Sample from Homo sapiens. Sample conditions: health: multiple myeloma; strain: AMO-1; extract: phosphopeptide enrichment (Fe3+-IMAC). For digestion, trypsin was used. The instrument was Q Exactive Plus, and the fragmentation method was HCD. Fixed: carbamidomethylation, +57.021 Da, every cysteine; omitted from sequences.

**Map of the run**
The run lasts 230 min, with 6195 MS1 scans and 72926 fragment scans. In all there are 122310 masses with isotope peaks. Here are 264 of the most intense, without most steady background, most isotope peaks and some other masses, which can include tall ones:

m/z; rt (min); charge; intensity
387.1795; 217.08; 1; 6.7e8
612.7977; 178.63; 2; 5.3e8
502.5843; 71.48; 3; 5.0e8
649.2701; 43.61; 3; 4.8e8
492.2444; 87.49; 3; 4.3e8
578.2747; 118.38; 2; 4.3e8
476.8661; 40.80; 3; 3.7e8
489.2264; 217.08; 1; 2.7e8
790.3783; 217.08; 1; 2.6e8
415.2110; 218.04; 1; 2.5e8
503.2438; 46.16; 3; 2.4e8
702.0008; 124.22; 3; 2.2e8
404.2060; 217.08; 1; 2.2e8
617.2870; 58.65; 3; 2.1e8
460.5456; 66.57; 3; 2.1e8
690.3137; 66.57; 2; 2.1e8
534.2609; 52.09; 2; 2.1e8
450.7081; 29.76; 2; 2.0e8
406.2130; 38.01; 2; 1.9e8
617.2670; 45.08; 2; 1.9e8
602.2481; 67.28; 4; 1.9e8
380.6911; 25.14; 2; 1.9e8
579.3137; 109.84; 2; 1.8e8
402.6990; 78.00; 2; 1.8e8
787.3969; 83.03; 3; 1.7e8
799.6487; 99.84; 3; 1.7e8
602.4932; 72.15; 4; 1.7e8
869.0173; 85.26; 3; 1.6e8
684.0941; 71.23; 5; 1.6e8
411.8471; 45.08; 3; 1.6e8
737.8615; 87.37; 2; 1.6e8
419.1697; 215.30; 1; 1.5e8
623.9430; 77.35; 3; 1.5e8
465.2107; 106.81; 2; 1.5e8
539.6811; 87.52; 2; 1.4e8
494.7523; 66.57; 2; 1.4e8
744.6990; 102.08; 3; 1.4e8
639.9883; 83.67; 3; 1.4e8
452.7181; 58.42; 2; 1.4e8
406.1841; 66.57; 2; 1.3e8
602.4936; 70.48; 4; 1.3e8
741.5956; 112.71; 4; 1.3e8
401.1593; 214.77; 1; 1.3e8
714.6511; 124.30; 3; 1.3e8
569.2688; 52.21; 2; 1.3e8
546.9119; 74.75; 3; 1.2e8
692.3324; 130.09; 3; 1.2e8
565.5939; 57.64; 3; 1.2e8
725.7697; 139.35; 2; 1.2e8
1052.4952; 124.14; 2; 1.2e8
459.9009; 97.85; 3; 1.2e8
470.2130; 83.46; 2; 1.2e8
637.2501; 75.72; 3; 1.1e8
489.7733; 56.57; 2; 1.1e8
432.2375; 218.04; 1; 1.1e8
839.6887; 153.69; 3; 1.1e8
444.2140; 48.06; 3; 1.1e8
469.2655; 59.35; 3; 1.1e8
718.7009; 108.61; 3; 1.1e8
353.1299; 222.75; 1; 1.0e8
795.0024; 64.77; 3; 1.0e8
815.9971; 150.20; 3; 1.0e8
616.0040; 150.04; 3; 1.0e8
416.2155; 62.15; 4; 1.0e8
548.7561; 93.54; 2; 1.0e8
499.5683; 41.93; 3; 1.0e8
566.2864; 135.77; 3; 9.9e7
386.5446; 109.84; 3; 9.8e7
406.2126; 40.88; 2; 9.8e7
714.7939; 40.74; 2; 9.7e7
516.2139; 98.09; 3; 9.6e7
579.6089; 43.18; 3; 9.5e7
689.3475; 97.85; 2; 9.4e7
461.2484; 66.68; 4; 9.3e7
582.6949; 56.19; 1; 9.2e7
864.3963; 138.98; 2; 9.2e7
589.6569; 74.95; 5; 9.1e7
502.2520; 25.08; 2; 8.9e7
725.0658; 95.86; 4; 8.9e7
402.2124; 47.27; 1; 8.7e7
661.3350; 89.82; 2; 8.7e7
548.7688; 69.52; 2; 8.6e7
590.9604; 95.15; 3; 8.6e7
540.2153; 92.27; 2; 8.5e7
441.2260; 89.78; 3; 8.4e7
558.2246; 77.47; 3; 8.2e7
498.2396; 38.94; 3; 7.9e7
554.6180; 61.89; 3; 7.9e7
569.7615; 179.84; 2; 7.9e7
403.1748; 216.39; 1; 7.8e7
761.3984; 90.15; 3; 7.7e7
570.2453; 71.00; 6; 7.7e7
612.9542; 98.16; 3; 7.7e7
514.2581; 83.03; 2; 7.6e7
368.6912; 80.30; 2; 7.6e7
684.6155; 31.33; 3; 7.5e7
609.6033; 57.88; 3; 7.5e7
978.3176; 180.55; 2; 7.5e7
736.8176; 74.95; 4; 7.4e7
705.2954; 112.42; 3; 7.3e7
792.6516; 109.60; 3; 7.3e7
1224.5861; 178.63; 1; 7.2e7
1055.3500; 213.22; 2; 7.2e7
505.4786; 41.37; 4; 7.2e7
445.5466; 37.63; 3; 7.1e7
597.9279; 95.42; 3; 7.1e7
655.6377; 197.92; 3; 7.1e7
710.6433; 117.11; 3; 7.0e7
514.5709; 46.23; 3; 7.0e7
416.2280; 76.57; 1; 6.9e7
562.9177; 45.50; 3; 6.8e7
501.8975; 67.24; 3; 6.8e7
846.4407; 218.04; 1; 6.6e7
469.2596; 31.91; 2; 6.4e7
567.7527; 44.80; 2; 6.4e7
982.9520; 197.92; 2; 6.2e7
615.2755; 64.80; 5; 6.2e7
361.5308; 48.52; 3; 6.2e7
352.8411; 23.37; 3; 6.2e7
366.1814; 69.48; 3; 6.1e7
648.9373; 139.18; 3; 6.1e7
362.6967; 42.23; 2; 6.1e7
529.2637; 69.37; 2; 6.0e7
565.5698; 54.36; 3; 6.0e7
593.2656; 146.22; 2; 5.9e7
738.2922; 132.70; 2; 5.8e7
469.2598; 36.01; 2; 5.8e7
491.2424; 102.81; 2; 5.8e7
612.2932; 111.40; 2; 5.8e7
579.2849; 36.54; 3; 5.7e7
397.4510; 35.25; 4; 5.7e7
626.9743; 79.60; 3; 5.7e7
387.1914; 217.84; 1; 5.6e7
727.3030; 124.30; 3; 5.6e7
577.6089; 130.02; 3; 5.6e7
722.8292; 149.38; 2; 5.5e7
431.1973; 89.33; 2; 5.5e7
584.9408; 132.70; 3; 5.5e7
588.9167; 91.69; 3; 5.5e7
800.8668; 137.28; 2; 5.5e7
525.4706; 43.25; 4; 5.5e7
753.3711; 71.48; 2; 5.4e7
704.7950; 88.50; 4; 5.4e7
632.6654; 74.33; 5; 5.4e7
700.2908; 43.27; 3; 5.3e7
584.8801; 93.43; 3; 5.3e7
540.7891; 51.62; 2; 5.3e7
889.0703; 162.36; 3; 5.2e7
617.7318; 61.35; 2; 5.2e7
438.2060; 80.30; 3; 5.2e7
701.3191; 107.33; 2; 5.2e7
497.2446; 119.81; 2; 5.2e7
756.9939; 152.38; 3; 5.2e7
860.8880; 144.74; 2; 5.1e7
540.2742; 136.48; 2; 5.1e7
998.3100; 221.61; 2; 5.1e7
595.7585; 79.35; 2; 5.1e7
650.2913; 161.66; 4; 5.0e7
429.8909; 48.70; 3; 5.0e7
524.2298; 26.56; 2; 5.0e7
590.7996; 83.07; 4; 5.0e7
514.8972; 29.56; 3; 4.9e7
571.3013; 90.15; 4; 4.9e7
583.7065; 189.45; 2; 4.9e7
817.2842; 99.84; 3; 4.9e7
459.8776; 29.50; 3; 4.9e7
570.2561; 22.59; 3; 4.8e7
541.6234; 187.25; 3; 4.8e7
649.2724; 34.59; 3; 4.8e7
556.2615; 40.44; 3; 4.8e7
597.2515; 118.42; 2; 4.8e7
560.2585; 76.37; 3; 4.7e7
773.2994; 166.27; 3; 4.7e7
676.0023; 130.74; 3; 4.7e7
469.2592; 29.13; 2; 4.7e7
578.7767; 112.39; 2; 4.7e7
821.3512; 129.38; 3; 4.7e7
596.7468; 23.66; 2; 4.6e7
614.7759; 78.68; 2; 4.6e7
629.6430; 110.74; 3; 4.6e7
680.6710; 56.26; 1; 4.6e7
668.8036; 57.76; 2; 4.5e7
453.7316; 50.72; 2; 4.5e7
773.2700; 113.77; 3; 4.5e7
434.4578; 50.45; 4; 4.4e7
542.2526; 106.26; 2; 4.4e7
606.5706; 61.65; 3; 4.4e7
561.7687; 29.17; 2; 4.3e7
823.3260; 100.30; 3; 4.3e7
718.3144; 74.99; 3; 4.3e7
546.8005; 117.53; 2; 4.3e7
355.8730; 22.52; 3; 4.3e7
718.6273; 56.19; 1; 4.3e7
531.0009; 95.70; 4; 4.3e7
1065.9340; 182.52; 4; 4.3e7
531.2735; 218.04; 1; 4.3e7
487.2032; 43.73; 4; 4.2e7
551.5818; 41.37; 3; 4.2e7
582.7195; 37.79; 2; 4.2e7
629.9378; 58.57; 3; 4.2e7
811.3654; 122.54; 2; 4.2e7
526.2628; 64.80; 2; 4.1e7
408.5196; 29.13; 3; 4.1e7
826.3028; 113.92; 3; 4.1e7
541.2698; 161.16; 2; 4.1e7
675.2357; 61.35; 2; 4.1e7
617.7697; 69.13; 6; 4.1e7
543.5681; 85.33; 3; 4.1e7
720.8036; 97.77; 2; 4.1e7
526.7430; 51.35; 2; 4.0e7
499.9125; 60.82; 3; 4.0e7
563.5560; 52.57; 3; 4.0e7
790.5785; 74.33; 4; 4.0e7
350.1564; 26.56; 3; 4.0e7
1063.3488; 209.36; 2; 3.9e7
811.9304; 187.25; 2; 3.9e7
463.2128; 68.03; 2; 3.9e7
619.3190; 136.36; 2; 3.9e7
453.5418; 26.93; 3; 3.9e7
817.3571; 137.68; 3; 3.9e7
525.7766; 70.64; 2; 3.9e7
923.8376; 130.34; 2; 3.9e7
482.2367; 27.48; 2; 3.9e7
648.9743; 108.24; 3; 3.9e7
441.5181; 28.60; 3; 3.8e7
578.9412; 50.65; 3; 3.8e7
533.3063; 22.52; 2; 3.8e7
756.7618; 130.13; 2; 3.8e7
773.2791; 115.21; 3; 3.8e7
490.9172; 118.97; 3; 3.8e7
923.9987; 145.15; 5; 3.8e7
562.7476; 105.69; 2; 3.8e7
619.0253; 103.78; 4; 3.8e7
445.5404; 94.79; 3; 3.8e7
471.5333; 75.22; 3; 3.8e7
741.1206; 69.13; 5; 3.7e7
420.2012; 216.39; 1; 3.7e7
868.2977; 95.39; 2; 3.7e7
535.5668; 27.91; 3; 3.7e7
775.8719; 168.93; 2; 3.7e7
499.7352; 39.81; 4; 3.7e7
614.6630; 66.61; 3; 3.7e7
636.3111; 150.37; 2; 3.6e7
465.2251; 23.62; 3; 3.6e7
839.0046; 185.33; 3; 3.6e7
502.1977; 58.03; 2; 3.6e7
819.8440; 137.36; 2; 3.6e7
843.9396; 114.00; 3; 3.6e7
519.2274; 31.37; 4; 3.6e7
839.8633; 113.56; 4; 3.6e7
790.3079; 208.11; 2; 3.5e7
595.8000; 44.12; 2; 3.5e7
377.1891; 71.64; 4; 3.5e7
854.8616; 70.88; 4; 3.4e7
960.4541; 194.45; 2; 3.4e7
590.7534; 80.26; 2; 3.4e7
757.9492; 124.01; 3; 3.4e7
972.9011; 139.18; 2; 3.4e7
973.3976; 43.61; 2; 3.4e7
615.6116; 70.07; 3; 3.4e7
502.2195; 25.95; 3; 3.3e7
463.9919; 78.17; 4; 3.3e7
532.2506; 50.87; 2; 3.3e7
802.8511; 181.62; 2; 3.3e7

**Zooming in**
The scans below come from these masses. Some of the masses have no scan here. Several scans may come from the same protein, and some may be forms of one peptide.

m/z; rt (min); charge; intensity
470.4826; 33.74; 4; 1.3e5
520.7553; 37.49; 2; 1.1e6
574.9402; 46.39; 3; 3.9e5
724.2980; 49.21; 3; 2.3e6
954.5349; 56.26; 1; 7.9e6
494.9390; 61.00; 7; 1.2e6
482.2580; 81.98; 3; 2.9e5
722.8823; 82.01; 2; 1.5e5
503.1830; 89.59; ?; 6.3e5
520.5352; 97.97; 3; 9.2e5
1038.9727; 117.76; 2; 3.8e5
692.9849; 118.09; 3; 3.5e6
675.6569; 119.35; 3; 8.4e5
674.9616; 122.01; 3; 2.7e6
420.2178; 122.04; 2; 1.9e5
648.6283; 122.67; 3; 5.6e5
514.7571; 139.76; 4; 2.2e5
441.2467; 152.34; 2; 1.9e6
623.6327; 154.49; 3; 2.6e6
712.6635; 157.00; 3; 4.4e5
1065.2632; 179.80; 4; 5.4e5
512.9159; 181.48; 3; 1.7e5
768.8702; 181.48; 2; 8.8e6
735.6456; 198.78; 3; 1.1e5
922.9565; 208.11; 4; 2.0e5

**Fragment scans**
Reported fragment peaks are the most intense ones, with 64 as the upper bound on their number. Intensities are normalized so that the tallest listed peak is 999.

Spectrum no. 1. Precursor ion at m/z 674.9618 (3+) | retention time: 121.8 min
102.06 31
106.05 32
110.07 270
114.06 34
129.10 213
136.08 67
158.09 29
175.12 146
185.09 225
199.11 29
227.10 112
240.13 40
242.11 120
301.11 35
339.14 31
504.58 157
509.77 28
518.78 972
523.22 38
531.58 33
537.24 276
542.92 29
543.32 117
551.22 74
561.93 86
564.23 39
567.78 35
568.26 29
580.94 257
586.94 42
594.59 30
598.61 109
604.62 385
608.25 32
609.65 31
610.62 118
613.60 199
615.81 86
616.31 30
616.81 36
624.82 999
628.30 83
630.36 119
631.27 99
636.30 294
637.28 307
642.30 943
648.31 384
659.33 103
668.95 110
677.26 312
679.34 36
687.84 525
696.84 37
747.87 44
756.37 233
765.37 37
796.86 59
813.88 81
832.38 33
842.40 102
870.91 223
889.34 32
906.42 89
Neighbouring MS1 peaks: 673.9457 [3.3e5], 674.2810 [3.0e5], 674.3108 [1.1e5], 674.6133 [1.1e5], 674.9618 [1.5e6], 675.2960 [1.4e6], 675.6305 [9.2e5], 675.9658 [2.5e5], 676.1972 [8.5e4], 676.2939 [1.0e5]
Leading candidate: (ac)-AAGGDHGS(ph)PDSYRSPLASR
Confidence: 99%
Protein: Adenylosuccinate lyase (ADSL, P30566)
Matched peaks: 175.12 y1 | 543.32 y5 | 630.36 y6 | 518.78 y9++ | 624.82 y11++ | 594.59 y16+++ | 613.60 y17+++ | 637.28 y18+++ | 114.06 b1 | 185.09 b2 | 242.11 b3 | 551.22 b6 | 608.25 b7 | 158.09 y1-NH3 | 509.77 y9-H2O++ | 567.78 y10-NH3++ | 615.81 y11-H2O++ | 616.31 y11-NH3++ | 659.33 y12-H3PO4++ | 687.84 y13-H3PO4++ | 756.37 y14-H3PO4++ | 813.88 y15-H3PO4++ | 842.40 y16-H3PO4++ | 870.91 y17-H3PO4++ | 906.42 y18-H3PO4++ | 677.26 b8-H3PO4 | 339.14 b8-H3PO4++ | 889.34 b10-H3PO4 | 796.86 b16-H3PO4++ | 832.38 b17-H3PO4++ | 523.22 a6 | 642.30 prec-H3PO4+++ | 668.95 prec-H2O+++ | 301.11 AGGD internal | 110.07 immonium H | 136.08 immonium Y | 616.81 y11-NH3++ isotope

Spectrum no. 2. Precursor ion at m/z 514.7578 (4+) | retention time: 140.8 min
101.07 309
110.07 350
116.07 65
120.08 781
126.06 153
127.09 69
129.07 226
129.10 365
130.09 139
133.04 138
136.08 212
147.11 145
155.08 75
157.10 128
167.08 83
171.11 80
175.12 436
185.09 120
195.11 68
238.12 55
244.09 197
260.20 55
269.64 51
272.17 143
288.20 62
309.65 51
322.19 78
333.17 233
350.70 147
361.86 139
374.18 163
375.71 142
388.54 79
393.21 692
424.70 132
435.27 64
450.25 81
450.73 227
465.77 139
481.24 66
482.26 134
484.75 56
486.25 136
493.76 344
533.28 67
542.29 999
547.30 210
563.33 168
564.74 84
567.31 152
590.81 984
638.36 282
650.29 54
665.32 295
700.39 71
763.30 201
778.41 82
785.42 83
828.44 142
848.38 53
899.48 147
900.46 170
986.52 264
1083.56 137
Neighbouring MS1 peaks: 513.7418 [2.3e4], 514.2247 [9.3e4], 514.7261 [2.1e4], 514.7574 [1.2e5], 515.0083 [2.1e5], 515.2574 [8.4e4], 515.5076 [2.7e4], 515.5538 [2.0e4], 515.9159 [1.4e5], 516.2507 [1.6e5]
Leading candidate: TPKDS(ph)PGIPPSAGAHQLFR
Confidence: 80%
Also possible: T(ph)PKDSPGIPPSAGAHQLFR (15%)
Protein: Ribosomal protein S6 kinase alpha-1 (RPS6KA1, Q15418)
Matched peaks for the leading candidate: 175.12 y1 | 322.19 y2 | 435.27 y3 | 563.33 y4 | 700.39 y5 | 350.70 y5++ | 828.44 y7 | 899.48 y8 | 450.25 y8++ | 986.52 y9 | 493.76 y9++ | 1083.56 y10 | 542.29 y10++ | 361.86 y10+++ | 590.81 y11++ | 763.30 b7 | 484.75 y9-H2O++ | 533.28 y10-H2O++ | 638.36 y12-H2O++ | 665.32 b7-H3PO4 | 333.17 b7-H3PO4++ | 778.41 b8-H3PO4 | 171.11 a2 | 127.09 PG-CO internal | 129.07 AG internal | 155.08 PG internal | 157.10 PS-CO internal | 167.08 PS-H2O internal | 185.09 PS internal | 195.11 PP internal | 481.24 PPSAGA internal | 101.07 immonium Q | 110.07 immonium H | 120.08 immonium F

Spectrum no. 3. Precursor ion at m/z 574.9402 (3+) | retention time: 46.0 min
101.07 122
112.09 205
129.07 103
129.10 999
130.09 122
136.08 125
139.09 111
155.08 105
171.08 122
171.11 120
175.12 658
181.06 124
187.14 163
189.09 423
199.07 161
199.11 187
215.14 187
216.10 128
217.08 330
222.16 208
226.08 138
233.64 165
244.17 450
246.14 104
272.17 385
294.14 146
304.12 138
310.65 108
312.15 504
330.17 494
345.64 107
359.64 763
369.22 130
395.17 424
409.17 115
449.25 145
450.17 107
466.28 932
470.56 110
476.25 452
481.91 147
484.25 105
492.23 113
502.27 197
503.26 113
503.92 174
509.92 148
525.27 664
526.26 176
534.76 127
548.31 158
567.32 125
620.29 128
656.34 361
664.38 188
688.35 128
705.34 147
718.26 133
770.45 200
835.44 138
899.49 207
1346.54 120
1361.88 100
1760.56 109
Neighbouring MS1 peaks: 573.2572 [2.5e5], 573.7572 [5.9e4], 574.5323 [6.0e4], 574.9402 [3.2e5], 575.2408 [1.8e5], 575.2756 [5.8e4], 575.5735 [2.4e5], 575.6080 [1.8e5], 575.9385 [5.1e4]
Leading candidate: RHS(ph)EQVANGPTPPPR
Confidence: 99%
Protein: Protein FAM83G (FAM83G, A6ND36)
Matched peaks: 175.12 y1 | 272.17 y2 | 369.22 y3 | 466.28 y4 | 233.64 y4++ | 567.32 y5 | 664.38 y6 | 835.44 y8 | 718.26 b5 | 359.64 b5++ | 409.17 b6++ | 449.25 y4-NH3 | 492.23 b4-H3PO4 | 620.29 b5-H3PO4 | 310.65 b5-H3PO4++ | 101.07 immonium Q | 112.09 immonium R-NH3

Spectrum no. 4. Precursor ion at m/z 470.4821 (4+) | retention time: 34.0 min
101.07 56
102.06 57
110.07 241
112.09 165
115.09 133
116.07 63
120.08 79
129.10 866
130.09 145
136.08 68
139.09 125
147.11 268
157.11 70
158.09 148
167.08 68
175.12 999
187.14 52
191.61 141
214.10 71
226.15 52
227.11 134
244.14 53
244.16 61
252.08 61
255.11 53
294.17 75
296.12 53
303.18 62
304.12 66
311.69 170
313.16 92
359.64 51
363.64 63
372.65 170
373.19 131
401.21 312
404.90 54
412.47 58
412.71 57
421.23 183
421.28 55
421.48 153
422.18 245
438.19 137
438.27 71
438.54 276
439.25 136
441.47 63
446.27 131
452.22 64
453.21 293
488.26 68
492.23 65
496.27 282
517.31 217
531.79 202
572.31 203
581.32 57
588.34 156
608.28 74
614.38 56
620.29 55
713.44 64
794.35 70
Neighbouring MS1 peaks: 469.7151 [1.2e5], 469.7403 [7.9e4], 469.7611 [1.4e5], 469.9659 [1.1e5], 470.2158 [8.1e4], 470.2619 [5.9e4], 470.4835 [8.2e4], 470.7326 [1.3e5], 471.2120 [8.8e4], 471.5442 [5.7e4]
Relative to scan 3, this peptide measures about 156.10 Da heavier. The peaks in common include that scan's b5++ and y1. Shifted by that mass, divided by the ion's charge: scan 3's y4++ to 311.69 (y5++ here).
Leading candidate: RHS(ph)EQVANGPTPPPRR
Confidence: 99%
Protein: Protein FAM83G (FAM83G, A6ND36)
Matched peaks: 175.12 y1 | 311.69 y5++ | 439.25 y8++ | 496.27 y9++ | 531.79 y10++ | 581.32 y11++ | 294.17 b2 | 359.64 b5++ | 157.11 y1-H2O | 158.09 y1-NH3 | 303.18 y5-NH3++ | 572.31 y11-H2O++ | 492.23 b4-H3PO4 | 620.29 b5-H3PO4 | 101.07 immonium Q | 102.06 immonium E | 110.07 immonium H | 112.09 immonium R-NH3

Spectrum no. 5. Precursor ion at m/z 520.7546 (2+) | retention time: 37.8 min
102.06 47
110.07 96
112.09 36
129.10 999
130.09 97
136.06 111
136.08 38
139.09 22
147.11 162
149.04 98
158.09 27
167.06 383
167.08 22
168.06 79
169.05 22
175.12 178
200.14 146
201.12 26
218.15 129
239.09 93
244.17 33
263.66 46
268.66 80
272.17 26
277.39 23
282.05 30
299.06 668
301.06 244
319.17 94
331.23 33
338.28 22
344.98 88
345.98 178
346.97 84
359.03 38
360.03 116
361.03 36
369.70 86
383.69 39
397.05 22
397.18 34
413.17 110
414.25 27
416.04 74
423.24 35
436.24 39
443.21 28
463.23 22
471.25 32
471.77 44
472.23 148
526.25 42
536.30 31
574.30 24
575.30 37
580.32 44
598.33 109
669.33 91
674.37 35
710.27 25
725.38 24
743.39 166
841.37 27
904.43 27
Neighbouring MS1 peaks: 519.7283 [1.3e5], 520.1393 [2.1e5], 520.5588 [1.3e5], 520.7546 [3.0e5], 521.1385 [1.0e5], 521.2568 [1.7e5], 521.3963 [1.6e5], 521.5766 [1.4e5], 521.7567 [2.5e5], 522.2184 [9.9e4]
Leading candidate: AKS(ph)VDEIAK
Confidence: 99%
Protein: Protein FAM83G (FAM83G, A6ND36)
Matched peaks: 147.11 y1 | 218.15 y2 | 331.23 y3 | 575.30 y5 | 674.37 y6 | 841.37 y7 | 200.14 b2 | 710.27 b6 | 129.10 y1-H2O | 130.09 y1-NH3 | 201.12 y2-NH3 | 743.39 y7-H3PO4 | 436.24 y8-H3PO4++ | 725.38 b7-H3PO4 | 471.77 prec-H3PO4++ | 102.06 immonium E

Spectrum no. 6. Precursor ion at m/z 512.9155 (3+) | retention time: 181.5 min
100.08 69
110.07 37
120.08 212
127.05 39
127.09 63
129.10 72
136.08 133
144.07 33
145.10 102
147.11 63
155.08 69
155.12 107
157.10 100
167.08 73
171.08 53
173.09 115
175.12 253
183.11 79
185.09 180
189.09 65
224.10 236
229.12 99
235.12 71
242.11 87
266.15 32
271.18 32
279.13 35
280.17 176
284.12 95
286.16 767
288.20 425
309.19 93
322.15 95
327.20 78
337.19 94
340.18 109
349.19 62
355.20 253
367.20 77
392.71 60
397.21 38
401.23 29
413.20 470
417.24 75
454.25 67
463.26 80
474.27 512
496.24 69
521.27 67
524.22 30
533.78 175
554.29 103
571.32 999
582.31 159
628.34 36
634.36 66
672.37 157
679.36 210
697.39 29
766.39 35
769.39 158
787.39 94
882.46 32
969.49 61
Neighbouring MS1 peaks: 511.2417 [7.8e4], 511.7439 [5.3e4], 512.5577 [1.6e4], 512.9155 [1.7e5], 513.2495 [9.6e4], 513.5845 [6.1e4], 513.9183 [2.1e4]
Leading candidate: ATSLPS(ph)LDTPGELR
Confidence: 95%
Protein: Docking protein 3 (DOK3, Q7L591)
Matched peaks: 175.12 y1 | 288.20 y2 | 417.24 y3 | 474.27 y4 | 571.32 y5 | 286.16 y5++ | 672.37 y6 | 787.39 y7 | 173.09 b2 | 271.18 y2-NH3 | 554.29 y5-NH3 | 769.39 y7-H2O | 882.46 y8-H2O | 533.78 y10-H3PO4++ | 155.08 b2-H2O | 242.11 b3-H2O | 355.20 b4-H2O | 145.10 a2 | 171.08 TS-H2O internal | 189.09 TS internal | 229.12 LD internal | 284.12 PGE internal | 397.21 PGEL internal

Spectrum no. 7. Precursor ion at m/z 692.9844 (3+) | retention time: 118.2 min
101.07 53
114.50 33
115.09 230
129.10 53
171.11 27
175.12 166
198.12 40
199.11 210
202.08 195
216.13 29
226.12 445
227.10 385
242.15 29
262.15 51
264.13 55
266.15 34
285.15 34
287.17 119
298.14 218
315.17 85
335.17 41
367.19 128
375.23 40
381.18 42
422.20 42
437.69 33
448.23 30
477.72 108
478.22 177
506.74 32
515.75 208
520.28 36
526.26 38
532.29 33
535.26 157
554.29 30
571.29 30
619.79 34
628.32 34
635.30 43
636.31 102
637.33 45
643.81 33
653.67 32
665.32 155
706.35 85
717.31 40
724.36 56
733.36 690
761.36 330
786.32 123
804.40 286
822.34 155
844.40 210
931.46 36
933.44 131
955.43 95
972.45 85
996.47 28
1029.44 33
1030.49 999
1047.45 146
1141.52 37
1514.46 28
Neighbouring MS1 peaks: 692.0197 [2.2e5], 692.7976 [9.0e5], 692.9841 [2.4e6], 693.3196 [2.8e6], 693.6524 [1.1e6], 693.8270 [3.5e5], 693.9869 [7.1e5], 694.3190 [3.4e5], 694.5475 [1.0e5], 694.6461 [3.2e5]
Leading candidate: KSS(ph)PPASSPQPEAPTSSWR
Confidence: 75%
Also possible: KSSPPAS(ph)SPQPEAPTSSWR (10%); KSSPPASS(ph)PQPEAPTSSWR (10%)
Protein: Isoform GRK6B of G protein-coupled receptor kinase 6 (GRK6, P43250-2)
Matched peaks for the leading candidate: 175.12 y1 | 448.23 y3 | 535.26 y4 | 636.31 y5 | 733.36 y6 | 367.19 y6++ | 804.40 y7 | 933.44 y8 | 1030.49 y9 | 515.75 y9++ | 628.32 y11++ | 216.13 b2 | 822.34 b8 | 1047.45 b10 | 506.74 y9-H2O++ | 1141.52 y10-NH3 | 619.79 y11-NH3++ | 198.12 b2-H2O | 199.11 b2-NH3 | 285.15 b3-H3PO4 | 637.33 b7-H3PO4 | 717.31 b7-H2O | 724.36 b8-H3PO4 | 1029.44 b10-H2O | 226.12 PQ internal | 227.10 PE internal | 266.15 PPA internal | 298.14 PEA internal | 101.07 immonium Q

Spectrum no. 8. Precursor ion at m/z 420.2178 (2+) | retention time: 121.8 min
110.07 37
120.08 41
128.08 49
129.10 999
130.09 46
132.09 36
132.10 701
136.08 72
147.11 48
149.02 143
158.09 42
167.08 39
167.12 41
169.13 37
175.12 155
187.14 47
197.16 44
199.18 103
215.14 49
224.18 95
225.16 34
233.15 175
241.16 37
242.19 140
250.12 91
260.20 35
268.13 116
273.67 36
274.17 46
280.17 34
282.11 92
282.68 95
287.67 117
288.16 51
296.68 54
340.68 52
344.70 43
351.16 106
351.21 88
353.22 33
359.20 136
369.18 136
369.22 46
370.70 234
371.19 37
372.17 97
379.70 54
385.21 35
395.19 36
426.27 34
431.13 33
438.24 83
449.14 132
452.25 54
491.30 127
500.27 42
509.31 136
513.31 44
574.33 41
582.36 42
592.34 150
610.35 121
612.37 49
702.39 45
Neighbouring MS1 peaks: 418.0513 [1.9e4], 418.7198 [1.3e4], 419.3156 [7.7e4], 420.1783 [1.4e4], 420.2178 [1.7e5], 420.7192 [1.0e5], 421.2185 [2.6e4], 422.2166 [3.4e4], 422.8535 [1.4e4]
Leading candidate: KLPST(ph)TL
Confidence: 80%
Also possible: KLPS(ph)TTL (20%)
Protein: Ribosomal protein S6 kinase alpha-1 (RPS6KA1, Q15418)
Matched peaks for the leading candidate: 132.10 y1 | 233.15 y2 | 242.19 b2 | 426.27 b4 | 215.14 y2-H2O | 500.27 y5-H3PO4 | 224.18 b2-H2O | 225.16 b2-NH3 | 509.31 b5-H3PO4 | 610.35 b6-H3PO4

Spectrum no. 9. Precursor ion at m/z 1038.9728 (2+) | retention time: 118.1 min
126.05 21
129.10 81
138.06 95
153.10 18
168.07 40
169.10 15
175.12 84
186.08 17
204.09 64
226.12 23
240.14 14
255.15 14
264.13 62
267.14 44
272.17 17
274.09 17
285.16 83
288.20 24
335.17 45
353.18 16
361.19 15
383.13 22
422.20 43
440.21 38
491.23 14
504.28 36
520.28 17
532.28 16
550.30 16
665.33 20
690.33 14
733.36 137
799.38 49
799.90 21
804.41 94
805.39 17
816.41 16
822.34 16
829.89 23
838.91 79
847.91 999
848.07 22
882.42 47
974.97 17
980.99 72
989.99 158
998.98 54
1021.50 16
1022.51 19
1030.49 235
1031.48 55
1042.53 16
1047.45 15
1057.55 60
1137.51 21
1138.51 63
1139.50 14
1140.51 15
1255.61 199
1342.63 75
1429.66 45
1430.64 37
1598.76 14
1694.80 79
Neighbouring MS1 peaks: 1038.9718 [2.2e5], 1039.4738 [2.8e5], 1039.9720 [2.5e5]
Leading candidate: KSS(ph)PPASSPQPEAPTSSWR
Confidence: 98%
Protein: Isoform GRK6B of G protein-coupled receptor kinase 6 (GRK6, P43250-2)
Matched peaks: 175.12 y1 | 361.19 y2 | 733.36 y6 | 804.41 y7 | 1030.49 y9 | 1255.61 y11 | 1342.63 y12 | 1429.66 y13 | 799.38 y15++ | 1694.80 y16 | 847.91 y16++ | 383.13 b3 | 822.34 b8 | 1047.45 b10 | 838.91 y16-H2O++ | 882.42 y17-H3PO4++ | 285.16 b3-H3PO4 | 550.30 b6-H3PO4 | 989.99 prec-H3PO4++ | 169.10 PA internal | 226.12 PQ internal | 353.18 PPAS internal | 440.21 PPASS internal

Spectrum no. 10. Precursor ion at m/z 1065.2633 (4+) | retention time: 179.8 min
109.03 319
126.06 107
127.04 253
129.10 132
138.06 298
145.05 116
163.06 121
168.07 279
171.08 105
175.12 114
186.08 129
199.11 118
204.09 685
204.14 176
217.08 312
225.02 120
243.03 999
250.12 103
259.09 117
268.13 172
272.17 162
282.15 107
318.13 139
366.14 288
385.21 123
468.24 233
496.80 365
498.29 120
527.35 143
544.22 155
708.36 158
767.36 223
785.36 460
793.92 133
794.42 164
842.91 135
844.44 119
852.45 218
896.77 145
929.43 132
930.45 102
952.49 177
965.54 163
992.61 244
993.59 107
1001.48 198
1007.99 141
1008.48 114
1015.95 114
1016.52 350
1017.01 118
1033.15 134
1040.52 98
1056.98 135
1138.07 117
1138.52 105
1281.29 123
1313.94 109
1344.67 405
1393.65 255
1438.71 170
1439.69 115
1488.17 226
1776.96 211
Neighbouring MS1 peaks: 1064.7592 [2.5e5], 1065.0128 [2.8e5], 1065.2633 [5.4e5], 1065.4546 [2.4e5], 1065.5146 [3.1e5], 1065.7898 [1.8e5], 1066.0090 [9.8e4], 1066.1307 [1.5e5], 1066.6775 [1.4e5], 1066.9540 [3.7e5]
Leading candidate: TDTPPSSVPTSVISTPSTEEIQSETPGDAQGS(ph)PPELKRPR selected as M+2
Confidence: 85%
Also possible: another sequence or form (15%)
Protein: Chromatin assembly factor 1 subunit B (CHAF1B, Q13112)
Matched peaks: 175.12 y1 | 272.17 y2 | 992.61 y8 | 496.80 y8++ | 1344.67 y11 | 708.36 y12++ | 842.91 y15++ | 1001.48 y18++ | 1393.65 y25++ | 929.43 y25+++ | 1281.29 y36+++ | 217.08 b2 | 318.13 b3 | 785.36 b8 | 793.92 y15-H3PO4++ | 844.44 y16-H3PO4++ | 952.49 y18-H3PO4++ | 1016.52 y19-H3PO4++ | 1056.98 y19-NH3++ | 1438.71 y27-H3PO4++ | 767.36 b8-H2O | 282.15 PPS internal | 385.21 SVPT internal | 468.24 PPSSV internal | 498.29 PTSVI internal | 544.22 PSTEE internal | 794.42 y15-H3PO4++ isotope

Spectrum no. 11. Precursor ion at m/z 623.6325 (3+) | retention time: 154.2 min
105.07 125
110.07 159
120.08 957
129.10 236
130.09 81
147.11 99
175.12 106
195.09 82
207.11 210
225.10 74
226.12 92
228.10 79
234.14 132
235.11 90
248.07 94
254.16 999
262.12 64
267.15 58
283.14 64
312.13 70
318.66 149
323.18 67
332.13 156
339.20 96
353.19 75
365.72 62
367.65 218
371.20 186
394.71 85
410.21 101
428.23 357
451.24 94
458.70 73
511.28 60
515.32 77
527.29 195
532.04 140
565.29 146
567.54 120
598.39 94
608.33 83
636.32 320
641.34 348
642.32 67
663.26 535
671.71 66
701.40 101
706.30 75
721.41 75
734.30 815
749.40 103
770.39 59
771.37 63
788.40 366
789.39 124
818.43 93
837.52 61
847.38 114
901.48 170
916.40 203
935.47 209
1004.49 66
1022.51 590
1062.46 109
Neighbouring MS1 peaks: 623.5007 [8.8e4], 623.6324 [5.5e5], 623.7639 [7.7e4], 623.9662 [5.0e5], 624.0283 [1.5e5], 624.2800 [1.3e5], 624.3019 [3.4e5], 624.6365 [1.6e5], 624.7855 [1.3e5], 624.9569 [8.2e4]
Leading candidate: RPS(ph)QNAISFFNVGHSK
Confidence: 99%
Protein: Oxysterol-binding protein-related protein 11 (OSBPL11, Q9BXB4)
Matched peaks: 147.11 y1 | 234.14 y2 | 371.20 y3 | 428.23 y4 | 527.29 y5 | 641.34 y6 | 788.40 y7 | 394.71 y7++ | 935.47 y8 | 1022.51 y9 | 254.16 b2 | 663.26 b5 | 332.13 b5++ | 734.30 b6 | 367.65 b6++ | 847.38 b7 | 129.10 y1-H2O | 130.09 y1-NH3 | 353.19 y3-H2O | 410.21 y4-H2O | 770.39 y7-H2O | 771.37 y7-NH3 | 1004.49 y9-H2O | 323.18 b3-H3PO4 | 451.24 b4-H3PO4 | 565.29 b5-H3PO4 | 283.14 b5-H3PO4++ | 636.32 b6-H3PO4 | 318.66 b6-H3PO4++ | 749.40 b7-H3PO4 | 916.40 b8-H2O | 458.70 b8-H2O++ | 706.30 a6 | 195.09 GH internal | 207.11 SF-CO internal | 225.10 HS internal | 235.11 SF internal | 262.12 FN internal | 110.07 immonium H | 120.08 immonium F

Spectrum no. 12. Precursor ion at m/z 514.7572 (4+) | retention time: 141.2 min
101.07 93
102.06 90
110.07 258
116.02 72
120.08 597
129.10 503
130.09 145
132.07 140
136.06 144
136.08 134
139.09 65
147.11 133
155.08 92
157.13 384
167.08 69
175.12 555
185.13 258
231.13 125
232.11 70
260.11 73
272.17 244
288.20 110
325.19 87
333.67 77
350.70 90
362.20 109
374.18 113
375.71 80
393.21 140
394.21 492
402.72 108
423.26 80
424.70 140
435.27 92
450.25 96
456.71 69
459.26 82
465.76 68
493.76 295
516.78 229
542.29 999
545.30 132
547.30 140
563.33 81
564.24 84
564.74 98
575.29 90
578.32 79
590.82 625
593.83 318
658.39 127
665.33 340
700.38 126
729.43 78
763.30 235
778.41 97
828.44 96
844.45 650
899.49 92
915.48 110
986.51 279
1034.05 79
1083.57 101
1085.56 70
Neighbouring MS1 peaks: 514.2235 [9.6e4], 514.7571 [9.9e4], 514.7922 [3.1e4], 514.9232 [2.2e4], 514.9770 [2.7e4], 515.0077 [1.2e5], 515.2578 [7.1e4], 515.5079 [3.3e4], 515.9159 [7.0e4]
Leading candidate: TPKDS(ph)PGIPPSAGAHQLFR
Confidence: 85%
Also possible: T(ph)PKDSPGIPPSAGAHQLFR (15%)
Protein: Ribosomal protein S6 kinase alpha-1 (RPS6KA1, Q15418)
Matched peaks for the leading candidate: 175.12 y1 | 435.27 y3 | 563.33 y4 | 700.38 y5 | 350.70 y5++ | 828.44 y7 | 899.49 y8 | 450.25 y8++ | 986.51 y9 | 493.76 y9++ | 1083.57 y10 | 542.29 y10++ | 590.82 y11++ | 394.21 y11+++ | 763.30 b7 | 665.33 b7-H3PO4 | 778.41 b8-H3PO4 | 155.08 PG internal | 101.07 immonium Q | 110.07 immonium H | 120.08 immonium F

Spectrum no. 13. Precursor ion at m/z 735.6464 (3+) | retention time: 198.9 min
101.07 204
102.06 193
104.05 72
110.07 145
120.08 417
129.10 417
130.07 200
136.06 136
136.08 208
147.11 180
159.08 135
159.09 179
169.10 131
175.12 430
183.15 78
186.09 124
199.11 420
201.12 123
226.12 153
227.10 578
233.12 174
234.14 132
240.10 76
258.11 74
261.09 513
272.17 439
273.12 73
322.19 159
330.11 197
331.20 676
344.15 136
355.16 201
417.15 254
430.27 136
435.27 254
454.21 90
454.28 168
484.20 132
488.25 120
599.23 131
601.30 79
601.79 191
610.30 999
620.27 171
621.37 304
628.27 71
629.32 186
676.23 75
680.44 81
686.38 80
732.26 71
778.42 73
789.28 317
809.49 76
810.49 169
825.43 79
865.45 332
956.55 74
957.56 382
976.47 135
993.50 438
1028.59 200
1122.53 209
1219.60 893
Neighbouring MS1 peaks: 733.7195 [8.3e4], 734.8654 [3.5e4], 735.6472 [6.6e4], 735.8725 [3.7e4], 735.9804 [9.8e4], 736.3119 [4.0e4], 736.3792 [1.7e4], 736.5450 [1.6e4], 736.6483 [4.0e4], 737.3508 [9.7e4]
Leading candidate: (ac)-AM(ox)S(ph)SGGSGGGVPEQEDSVLFR
Confidence: 55%
Also possible: (ac)-AM(ox)SSGGS(ph)GGGVPEQEDSVLFR (25%); (ac)-AM(ox)SS(ph)GGSGGGVPEQEDSVLFR (15%)
Protein: Survival motor neuron protein (SMN1, Q16637)
Matched peaks for the leading candidate: 175.12 y1 | 322.19 y2 | 435.27 y3 | 621.37 y5 | 865.45 y7 | 993.50 y8 | 1122.53 y9 | 1219.60 y10 | 610.30 y10++ | 261.09 b2 | 976.47 y8-NH3 | 488.25 y8-H2O++ | 601.30 y10-H2O++ | 601.79 y10-NH3++ | 330.11 b3-H3PO4 | 417.15 b4-H3PO4 | 732.26 b9-H3PO4 | 789.28 b10-H3PO4 | 199.11 PE-CO internal | 227.10 PE internal | 240.10 EQ-H2O internal | 258.11 EQ internal | 355.16 PEQ internal | 484.20 PEQE internal | 599.23 PEQED internal | 101.07 immonium Q | 102.06 immonium E | 104.05 immonium M | 120.08 immonium F

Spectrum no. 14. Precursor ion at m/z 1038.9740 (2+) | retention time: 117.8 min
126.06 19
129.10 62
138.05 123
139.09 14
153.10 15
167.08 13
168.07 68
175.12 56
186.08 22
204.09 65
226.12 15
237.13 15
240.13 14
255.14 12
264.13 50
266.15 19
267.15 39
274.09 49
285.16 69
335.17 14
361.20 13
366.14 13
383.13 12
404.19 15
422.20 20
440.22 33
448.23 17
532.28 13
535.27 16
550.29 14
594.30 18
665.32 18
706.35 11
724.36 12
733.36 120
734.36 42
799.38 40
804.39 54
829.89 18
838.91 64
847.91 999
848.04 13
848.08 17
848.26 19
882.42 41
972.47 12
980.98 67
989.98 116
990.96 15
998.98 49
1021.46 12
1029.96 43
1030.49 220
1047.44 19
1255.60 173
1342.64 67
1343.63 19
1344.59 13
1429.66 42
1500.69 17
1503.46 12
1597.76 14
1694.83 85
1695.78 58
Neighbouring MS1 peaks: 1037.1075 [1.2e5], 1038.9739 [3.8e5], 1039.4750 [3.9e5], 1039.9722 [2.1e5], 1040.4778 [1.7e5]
The same precursor as scan 9 and at about the same time. Recurring here: that scan's y7, y9, y11, y12, y13, y15++, y16 and y16++.
Leading candidate: KSS(ph)PPASSPQPEAPTSSWR
Confidence: 95%
Protein: Isoform GRK6B of G protein-coupled receptor kinase 6 (GRK6, P43250-2)
Matched peaks: 175.12 y1 | 361.20 y2 | 448.23 y3 | 535.27 y4 | 733.36 y6 | 804.39 y7 | 1030.49 y9 | 1255.60 y11 | 1342.64 y12 | 1429.66 y13 | 1500.69 y14 | 1597.76 y15 | 799.38 y15++ | 1694.83 y16 | 847.91 y16++ | 383.13 b3 | 1047.44 b10 | 1344.59 b13 | 838.91 y16-H2O++ | 882.42 y17-H3PO4++ | 285.16 b3-H3PO4 | 550.29 b6-H3PO4 | 724.36 b8-H3PO4 | 989.98 prec-H3PO4++ | 1029.96 prec-H2O++ | 226.12 PQ internal | 266.15 PPA internal

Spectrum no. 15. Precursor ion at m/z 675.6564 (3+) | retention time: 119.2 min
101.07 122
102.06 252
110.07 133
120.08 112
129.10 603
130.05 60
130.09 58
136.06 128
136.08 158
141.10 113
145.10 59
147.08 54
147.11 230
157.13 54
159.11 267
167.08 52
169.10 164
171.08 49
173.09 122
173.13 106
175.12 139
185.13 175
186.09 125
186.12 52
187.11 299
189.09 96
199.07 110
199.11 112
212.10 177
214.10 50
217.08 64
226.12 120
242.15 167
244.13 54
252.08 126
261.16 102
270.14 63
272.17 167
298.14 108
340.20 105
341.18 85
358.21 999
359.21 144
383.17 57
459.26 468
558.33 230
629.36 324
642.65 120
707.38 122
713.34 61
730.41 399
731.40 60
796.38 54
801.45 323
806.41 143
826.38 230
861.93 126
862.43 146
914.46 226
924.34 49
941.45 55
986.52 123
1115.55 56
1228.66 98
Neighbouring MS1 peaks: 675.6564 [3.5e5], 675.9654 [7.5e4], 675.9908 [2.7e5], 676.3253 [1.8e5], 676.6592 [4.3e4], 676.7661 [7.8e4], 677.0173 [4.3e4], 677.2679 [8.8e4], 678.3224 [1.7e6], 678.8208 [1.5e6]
Leading candidate: VSES(ph)EGKLEGQATAVTPNK
Confidence: 90%
Also possible: VS(ph)ESEGKLEGQATAVTPNK (10%)
Protein: Oxysterol-binding protein-related protein 11 (OSBPL11, Q9BXB4)
Matched peaks for the leading candidate: 147.11 y1 | 261.16 y2 | 358.21 y3 | 459.26 y4 | 558.33 y5 | 629.36 y6 | 730.41 y7 | 801.45 y8 | 986.52 y10 | 1228.66 y12 | 707.38 y14++ | 187.11 b2 | 129.10 y1-H2O | 130.09 y1-NH3 | 244.13 y2-NH3 | 340.20 y3-H2O | 341.18 y3-NH3 | 806.41 y16-H3PO4++ | 914.46 y18-H3PO4++ | 169.10 b2-H2O | 298.14 b3-H2O | 159.11 a2 | 145.10 AT-CO internal | 173.09 AT internal | 186.09 GQ internal | 186.12 GK internal | 189.09 SE-CO internal | 199.07 SE-H2O internal | 199.11 TP internal | 212.10 PN internal | 217.08 SE internal | 101.07 immonium Q | 102.06 immonium E

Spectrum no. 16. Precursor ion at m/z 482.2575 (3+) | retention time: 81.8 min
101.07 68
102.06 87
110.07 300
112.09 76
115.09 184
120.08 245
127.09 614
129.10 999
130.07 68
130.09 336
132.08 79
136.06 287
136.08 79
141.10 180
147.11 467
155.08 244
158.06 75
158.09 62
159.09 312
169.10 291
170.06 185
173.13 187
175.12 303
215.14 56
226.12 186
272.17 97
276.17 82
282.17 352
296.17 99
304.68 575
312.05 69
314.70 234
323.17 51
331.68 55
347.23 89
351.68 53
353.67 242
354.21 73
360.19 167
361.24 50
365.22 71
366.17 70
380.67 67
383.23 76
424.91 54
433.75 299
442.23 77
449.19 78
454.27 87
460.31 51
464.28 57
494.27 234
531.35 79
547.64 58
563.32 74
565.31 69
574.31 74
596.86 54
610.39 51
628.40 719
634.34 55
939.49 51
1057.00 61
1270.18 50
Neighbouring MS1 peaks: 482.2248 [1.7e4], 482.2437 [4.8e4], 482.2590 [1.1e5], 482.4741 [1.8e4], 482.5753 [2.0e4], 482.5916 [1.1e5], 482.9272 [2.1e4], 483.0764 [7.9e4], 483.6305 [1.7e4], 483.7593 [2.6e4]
Leading candidate: GPAKAS(ph)PQPALTVK
Confidence: 99%
Protein: Uncharacterized protein C19orf47 (C19orf47, Q8N9M1)
Matched peaks: 147.11 y1 | 347.23 y3 | 460.31 y4 | 531.35 y5 | 628.40 y6 | 314.70 y6++ | 155.08 b2 | 226.12 b3 | 354.21 b4 | 129.10 y1-H2O | 130.09 y1-NH3 | 610.39 y6-H2O | 596.86 y12-H3PO4++ | 169.10 b4-NH3++ | 494.27 b6-H3PO4 | 296.17 b7-H3PO4++ | 360.19 b8-H3PO4++ | 449.19 b9-NH3++ | 127.09 a2 | 323.17 PQP internal | 383.23 PALT internal | 101.07 immonium Q

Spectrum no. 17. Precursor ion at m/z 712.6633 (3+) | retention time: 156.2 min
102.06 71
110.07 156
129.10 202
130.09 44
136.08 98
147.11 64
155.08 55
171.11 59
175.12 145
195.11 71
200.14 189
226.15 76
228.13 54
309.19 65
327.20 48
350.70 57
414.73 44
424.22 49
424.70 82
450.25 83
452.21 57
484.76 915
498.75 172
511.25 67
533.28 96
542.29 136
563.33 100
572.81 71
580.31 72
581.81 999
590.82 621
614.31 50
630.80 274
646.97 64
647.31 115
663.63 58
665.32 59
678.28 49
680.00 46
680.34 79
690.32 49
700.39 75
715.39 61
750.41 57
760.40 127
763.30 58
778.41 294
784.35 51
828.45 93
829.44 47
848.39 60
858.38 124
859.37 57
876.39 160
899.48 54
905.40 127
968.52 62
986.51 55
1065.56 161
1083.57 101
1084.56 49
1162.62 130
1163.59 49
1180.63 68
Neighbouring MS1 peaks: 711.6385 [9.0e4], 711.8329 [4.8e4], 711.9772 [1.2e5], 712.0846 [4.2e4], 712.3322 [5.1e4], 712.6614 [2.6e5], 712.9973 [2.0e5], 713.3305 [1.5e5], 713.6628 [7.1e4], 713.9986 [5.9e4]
Compared with scan 12, the neutral mass is about 79.97 Da heavier. Recurring here: that scan's b7, y1, y4, y5, y5++, y7, y8 and y8++. Shifted by that mass, divided by the ion's charge: scan 12's y11++ to 630.80.
Leading candidate: TPKDS(ph)PGIPPS(ph)AGAHQLFR
Confidence: 85%
Also possible: T(ph)PKDSPGIPPS(ph)AGAHQLFR (15%)
Protein: Ribosomal protein S6 kinase alpha-1 (RPS6KA1, Q15418)
Matched peaks for the leading candidate: 175.12 y1 | 563.33 y4 | 700.39 y5 | 350.70 y5++ | 828.45 y7 | 414.73 y7++ | 899.48 y8 | 450.25 y8++ | 630.80 y11++ | 327.20 b3 | 763.30 b7 | 876.39 b8 | 968.52 y9-H3PO4 | 484.76 y9-H3PO4++ | 1065.56 y10-H3PO4 | 533.28 y10-H3PO4++ | 1162.62 y11-H3PO4 | 581.81 y11-H3PO4++ | 715.39 y14-H3PO4++ | 309.19 b3-H2O | 424.22 b4-H2O | 511.25 b5-H3PO4 | 665.32 b7-H3PO4 | 778.41 b8-H3PO4 | 858.38 b8-H2O | 171.11 a2 | 848.39 a8 | 680.00 prec-H3PO4+++ | 155.08 PG internal | 195.11 PP internal | 226.15 PK internal | 110.07 immonium H

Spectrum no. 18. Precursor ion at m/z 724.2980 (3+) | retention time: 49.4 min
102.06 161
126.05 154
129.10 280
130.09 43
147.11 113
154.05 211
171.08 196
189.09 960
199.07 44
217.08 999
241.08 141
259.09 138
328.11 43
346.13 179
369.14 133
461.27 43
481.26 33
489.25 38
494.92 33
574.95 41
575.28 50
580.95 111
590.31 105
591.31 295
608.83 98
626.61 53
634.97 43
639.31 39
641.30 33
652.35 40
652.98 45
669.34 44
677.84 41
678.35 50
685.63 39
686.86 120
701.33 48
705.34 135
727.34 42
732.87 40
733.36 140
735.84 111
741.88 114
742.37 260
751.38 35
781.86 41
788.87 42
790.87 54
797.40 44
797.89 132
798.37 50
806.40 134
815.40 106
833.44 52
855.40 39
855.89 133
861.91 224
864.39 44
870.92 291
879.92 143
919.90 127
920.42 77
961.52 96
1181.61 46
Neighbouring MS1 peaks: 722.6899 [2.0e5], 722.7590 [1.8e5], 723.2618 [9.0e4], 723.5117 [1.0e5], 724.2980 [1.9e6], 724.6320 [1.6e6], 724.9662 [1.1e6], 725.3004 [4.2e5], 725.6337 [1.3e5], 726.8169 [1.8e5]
Leading candidate: SEEEQS(ph)SS(ph)SVKKDETNVK
Confidence: 50%
Also possible: SEEEQS(ph)SSS(ph)VKKDETNVK (35%); SEEEQS(ph)S(ph)SSVKKDETNVK (10%)
Protein: Heterogeneous nuclear ribonucleoproteins C1/C2 (HNRNPC, P07910)
Matched peaks for the leading candidate: 147.11 y1 | 461.27 y4 | 590.31 y5 | 705.34 y6 | 833.44 y7 | 961.52 y8 | 481.26 y8++ | 701.33 y12++ | 217.08 b2 | 346.13 b3 | 129.10 y1-H2O | 130.09 y1-NH3 | 608.83 y11-H3PO4++ | 652.35 y12-H3PO4++ | 735.84 y13-H3PO4++ | 864.39 y15-H3PO4++ | 199.07 b2-H2O | 328.11 b3-H2O | 189.09 a2 | 102.06 immonium E

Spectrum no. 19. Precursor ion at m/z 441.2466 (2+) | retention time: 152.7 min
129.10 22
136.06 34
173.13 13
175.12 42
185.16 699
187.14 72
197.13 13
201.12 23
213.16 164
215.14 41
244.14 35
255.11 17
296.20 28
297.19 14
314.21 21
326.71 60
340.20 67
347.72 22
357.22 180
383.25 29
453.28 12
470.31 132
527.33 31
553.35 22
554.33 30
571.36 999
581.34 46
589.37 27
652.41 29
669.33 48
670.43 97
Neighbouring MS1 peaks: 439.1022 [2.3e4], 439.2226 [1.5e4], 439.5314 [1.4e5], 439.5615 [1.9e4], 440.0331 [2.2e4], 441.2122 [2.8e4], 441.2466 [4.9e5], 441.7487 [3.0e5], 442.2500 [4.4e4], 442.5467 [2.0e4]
Leading candidate: LVTLLS(ph)R
Confidence: 85%
Also possible: LVTLIS(ph)R (10%)
Protein: Docking protein 3 (DOK3, Q7L591) (or a close relative)
Matched peaks for the leading candidate: 175.12 y1 | 669.33 y5 | 213.16 b2 | 314.21 b3 | 244.14 y2-H3PO4 | 357.22 y3-H3PO4 | 470.31 y4-H3PO4 | 571.36 y5-H3PO4 | 670.43 y6-H3PO4 | 296.20 b3-H2O | 185.16 a2 | 173.13 VT-CO internal | 187.14 TL-CO internal | 197.13 TL-H2O internal | 201.12 VT internal | 215.14 TL internal

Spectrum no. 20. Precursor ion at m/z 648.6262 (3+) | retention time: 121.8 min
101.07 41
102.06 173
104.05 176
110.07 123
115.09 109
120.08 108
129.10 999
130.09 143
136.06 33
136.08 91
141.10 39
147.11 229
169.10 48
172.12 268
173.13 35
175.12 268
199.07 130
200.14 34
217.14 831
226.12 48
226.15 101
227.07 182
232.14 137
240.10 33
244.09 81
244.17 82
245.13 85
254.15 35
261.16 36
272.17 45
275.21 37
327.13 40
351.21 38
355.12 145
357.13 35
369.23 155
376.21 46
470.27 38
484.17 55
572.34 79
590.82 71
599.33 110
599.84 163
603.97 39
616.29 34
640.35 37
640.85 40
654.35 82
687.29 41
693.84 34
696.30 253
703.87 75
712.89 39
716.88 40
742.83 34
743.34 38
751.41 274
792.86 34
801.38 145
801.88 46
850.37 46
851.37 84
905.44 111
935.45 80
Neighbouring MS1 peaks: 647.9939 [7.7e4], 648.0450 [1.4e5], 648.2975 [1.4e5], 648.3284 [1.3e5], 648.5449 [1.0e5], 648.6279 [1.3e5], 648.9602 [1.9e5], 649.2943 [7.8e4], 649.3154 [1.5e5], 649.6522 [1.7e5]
Leading candidate: MITNSLNHDS(ph)PPSTPPR
Confidence: 98%
Protein: Uncharacterized protein C19orf47 (C19orf47, Q8N9M1)
Matched peaks: 175.12 y1 | 272.17 y2 | 369.23 y3 | 470.27 y4 | 654.35 y6 | 751.41 y7 | 376.21 y7++ | 742.83 y13++ | 850.37 y15++ | 245.13 b2 | 935.45 y9-H3PO4 | 693.84 y13-H3PO4++ | 801.38 y15-H3PO4++ | 217.14 a2 | 104.05 immonium M | 110.07 immonium H

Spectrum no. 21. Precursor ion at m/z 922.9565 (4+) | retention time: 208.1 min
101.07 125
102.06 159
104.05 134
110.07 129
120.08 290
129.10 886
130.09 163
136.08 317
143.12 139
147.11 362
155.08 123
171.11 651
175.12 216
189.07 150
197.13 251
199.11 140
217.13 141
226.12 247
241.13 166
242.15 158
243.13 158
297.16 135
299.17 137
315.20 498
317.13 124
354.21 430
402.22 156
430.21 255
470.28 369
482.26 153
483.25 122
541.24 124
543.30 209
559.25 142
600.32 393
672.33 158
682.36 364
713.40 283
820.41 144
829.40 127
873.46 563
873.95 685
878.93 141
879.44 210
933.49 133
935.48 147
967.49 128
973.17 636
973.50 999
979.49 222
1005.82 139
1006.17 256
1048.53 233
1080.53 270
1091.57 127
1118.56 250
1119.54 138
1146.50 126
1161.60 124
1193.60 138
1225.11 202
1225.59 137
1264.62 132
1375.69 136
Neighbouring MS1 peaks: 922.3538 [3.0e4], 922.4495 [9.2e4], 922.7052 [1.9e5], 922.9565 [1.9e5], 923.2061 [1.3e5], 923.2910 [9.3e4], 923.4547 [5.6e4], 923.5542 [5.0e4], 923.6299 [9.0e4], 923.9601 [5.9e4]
Leading candidate: LGAGMLEPPFKPDPQAIYCKDVLDIEQFS(ph)TVK selected as M+2
Confidence: 70%
Also possible: LGAGMLEPPFKPDPQAIYCKDVLDIEQFST(ph)VK selected as M+2 (20%)
Protein: Isoform GRK6B of G protein-coupled receptor kinase 6 (GRK6, P43250-2) (or a close relative)
Matched peaks for the leading candidate: 147.11 y1 | 1146.50 y9 | 1005.82 y25+++ | 171.11 b2 | 242.15 b3 | 299.17 b4 | 430.21 b5 | 543.30 b6 | 672.33 b7 | 129.10 y1-H2O | 130.09 y1-NH3 | 1048.53 y9-H3PO4 | 1118.56 y19-H3PO4++ | 873.46 b17-NH3++ | 143.12 a2 | 402.22 a5 | 297.16 PQA internal | 317.13 GAGM internal | 470.28 PPFK internal | 682.36 PPFKPD internal | 101.07 immonium Q | 102.06 immonium E | 104.05 immonium M | 120.08 immonium F | 136.08 immonium Y | 873.95 b17-NH3++ isotope

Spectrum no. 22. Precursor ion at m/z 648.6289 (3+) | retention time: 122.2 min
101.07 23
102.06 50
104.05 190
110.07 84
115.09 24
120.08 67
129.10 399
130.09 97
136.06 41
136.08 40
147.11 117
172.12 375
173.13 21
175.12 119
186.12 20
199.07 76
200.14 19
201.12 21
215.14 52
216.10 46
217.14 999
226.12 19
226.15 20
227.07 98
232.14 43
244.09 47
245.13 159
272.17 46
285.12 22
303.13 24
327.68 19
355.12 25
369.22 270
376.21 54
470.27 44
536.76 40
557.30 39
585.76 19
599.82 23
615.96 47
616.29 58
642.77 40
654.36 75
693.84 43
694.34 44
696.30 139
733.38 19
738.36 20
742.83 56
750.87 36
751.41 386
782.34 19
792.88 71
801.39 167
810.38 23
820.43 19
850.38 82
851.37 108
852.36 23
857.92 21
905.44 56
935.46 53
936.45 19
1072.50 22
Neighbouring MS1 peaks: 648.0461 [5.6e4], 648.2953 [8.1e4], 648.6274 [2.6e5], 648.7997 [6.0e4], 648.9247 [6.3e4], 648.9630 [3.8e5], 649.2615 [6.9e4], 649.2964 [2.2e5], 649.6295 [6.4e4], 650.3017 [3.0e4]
The same precursor as scan 20 and at about the same time. Recurring here: that scan's y2, y3, y4, y6, y7, y7++, y13++ and y15++.
Leading candidate: MITNSLNHDS(ph)PPSTPPR
Confidence: 99%
Protein: Uncharacterized protein C19orf47 (C19orf47, Q8N9M1)
Matched peaks: 175.12 y1 | 272.17 y2 | 369.22 y3 | 470.27 y4 | 557.30 y5 | 654.36 y6 | 327.68 y6++ | 751.41 y7 | 376.21 y7++ | 585.76 y10++ | 642.77 y11++ | 742.83 y13++ | 850.38 y15++ | 245.13 b2 | 820.43 y8-H3PO4 | 935.46 y9-H3PO4 | 1072.50 y10-H3PO4 | 536.76 y10-H3PO4++ | 693.84 y13-H3PO4++ | 750.87 y14-H3PO4++ | 801.39 y15-H3PO4++ | 217.14 a2 | 173.13 SL-CO internal | 201.12 SL internal | 215.14 IT internal | 216.10 TN internal | 285.12 TNS-H2O internal | 303.13 TNS internal | 104.05 immonium M | 110.07 immonium H | 694.34 y13-H3PO4++ isotope

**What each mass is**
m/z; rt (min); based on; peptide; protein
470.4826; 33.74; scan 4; RHS(ph)EQVANGPTPPPRR; FAM83G
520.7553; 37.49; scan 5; AKS(ph)VDEIAK; FAM83G
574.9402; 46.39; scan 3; RHS(ph)EQVANGPTPPPR; FAM83G
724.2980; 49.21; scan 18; SEEEQS(ph)SS(ph)SVKKDETNVK (site uncertain); HNRNPC
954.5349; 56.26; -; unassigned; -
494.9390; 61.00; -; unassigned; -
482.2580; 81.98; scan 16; GPAKAS(ph)PQPALTVK; C19orf47
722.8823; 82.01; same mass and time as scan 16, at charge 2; GPAKAS(ph)PQPALTVK; C19orf47
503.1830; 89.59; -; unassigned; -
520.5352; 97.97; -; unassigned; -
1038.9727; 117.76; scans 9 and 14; KSS(ph)PPASSPQPEAPTSSWR; GRK6
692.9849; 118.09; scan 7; KSS(ph)PPASSPQPEAPTSSWR (site uncertain); GRK6
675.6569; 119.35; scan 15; VSES(ph)EGKLEGQATAVTPNK (site uncertain); OSBPL11
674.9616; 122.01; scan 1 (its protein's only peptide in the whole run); (ac)-AAGGDHGS(ph)PDSYRSPLASR; ADSL (rests on one peptide)
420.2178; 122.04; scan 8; KLPST(ph)TL (site uncertain); RPS6KA1
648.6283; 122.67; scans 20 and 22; MITNSLNHDS(ph)PPSTPPR; C19orf47
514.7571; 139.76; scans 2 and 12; TPKDS(ph)PGIPPSAGAHQLFR (site uncertain); RPS6KA1
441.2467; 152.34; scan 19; LVTLLS(ph)R; DOK3 (or a close relative)
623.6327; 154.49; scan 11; RPS(ph)QNAISFFNVGHSK; OSBPL11
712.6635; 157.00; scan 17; TPKDS(ph)PGIPPS(ph)AGAHQLFR (site uncertain); RPS6KA1
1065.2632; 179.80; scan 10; TDTPPSSVPTSVISTPSTEEIQSETPGDAQGS(ph)PPELKRPR selected as M+2; CHAF1B
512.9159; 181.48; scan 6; ATSLPS(ph)LDTPGELR; DOK3
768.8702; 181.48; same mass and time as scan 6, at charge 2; ATSLPS(ph)LDTPGELR; DOK3
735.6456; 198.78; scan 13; (ac)-AM(ox)S(ph)SGGSGGGVPEQEDSVLFR (site uncertain); SMN1
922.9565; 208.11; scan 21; LGAGMLEPPFKPDPQAIYCKDVLDIEQFS(ph)TVK selected as M+2 (site uncertain); GRK6 (or a close relative)

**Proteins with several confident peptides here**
- Scans 2, 8, 12 and 17: 2 peptides of Ribosomal protein S6 kinase alpha-1 (RPS6KA1, Q15418). These scans cover residues 359-377 and 729-735 of its 735 residues.
- Scans 3, 4 and 5: 3 peptides of Protein FAM83G (FAM83G, A6ND36). These scans cover residues 354-362 and 632-647 of its 823 residues.
- Scans 6 and 19: 2 peptides of Docking protein 3 (DOK3, Q7L591). These scans cover residues 328-341 and 478-484 of its 496 residues. 1 of the peptides could also come from a close relative.
- Scans 7, 9, 14 and 21: 2 peptides of Isoform GRK6B of G protein-coupled receptor kinase 6 (GRK6, P43250-2). These scans cover residues 456-487 and 571-589 of its 589 residues. 1 of the peptides could also come from a close relative.
- Scans 11 and 15: 2 peptides of Oxysterol-binding protein-related protein 11 (OSBPL11, Q9BXB4). These scans cover residues 12-30 and 187-202 of its 747 residues.
- Scans 16, 20 and 22: 2 peptides of Uncharacterized protein C19orf47 (C19orf47, Q8N9M1). These scans cover residues 142-158 and 301-314 of its 422 residues.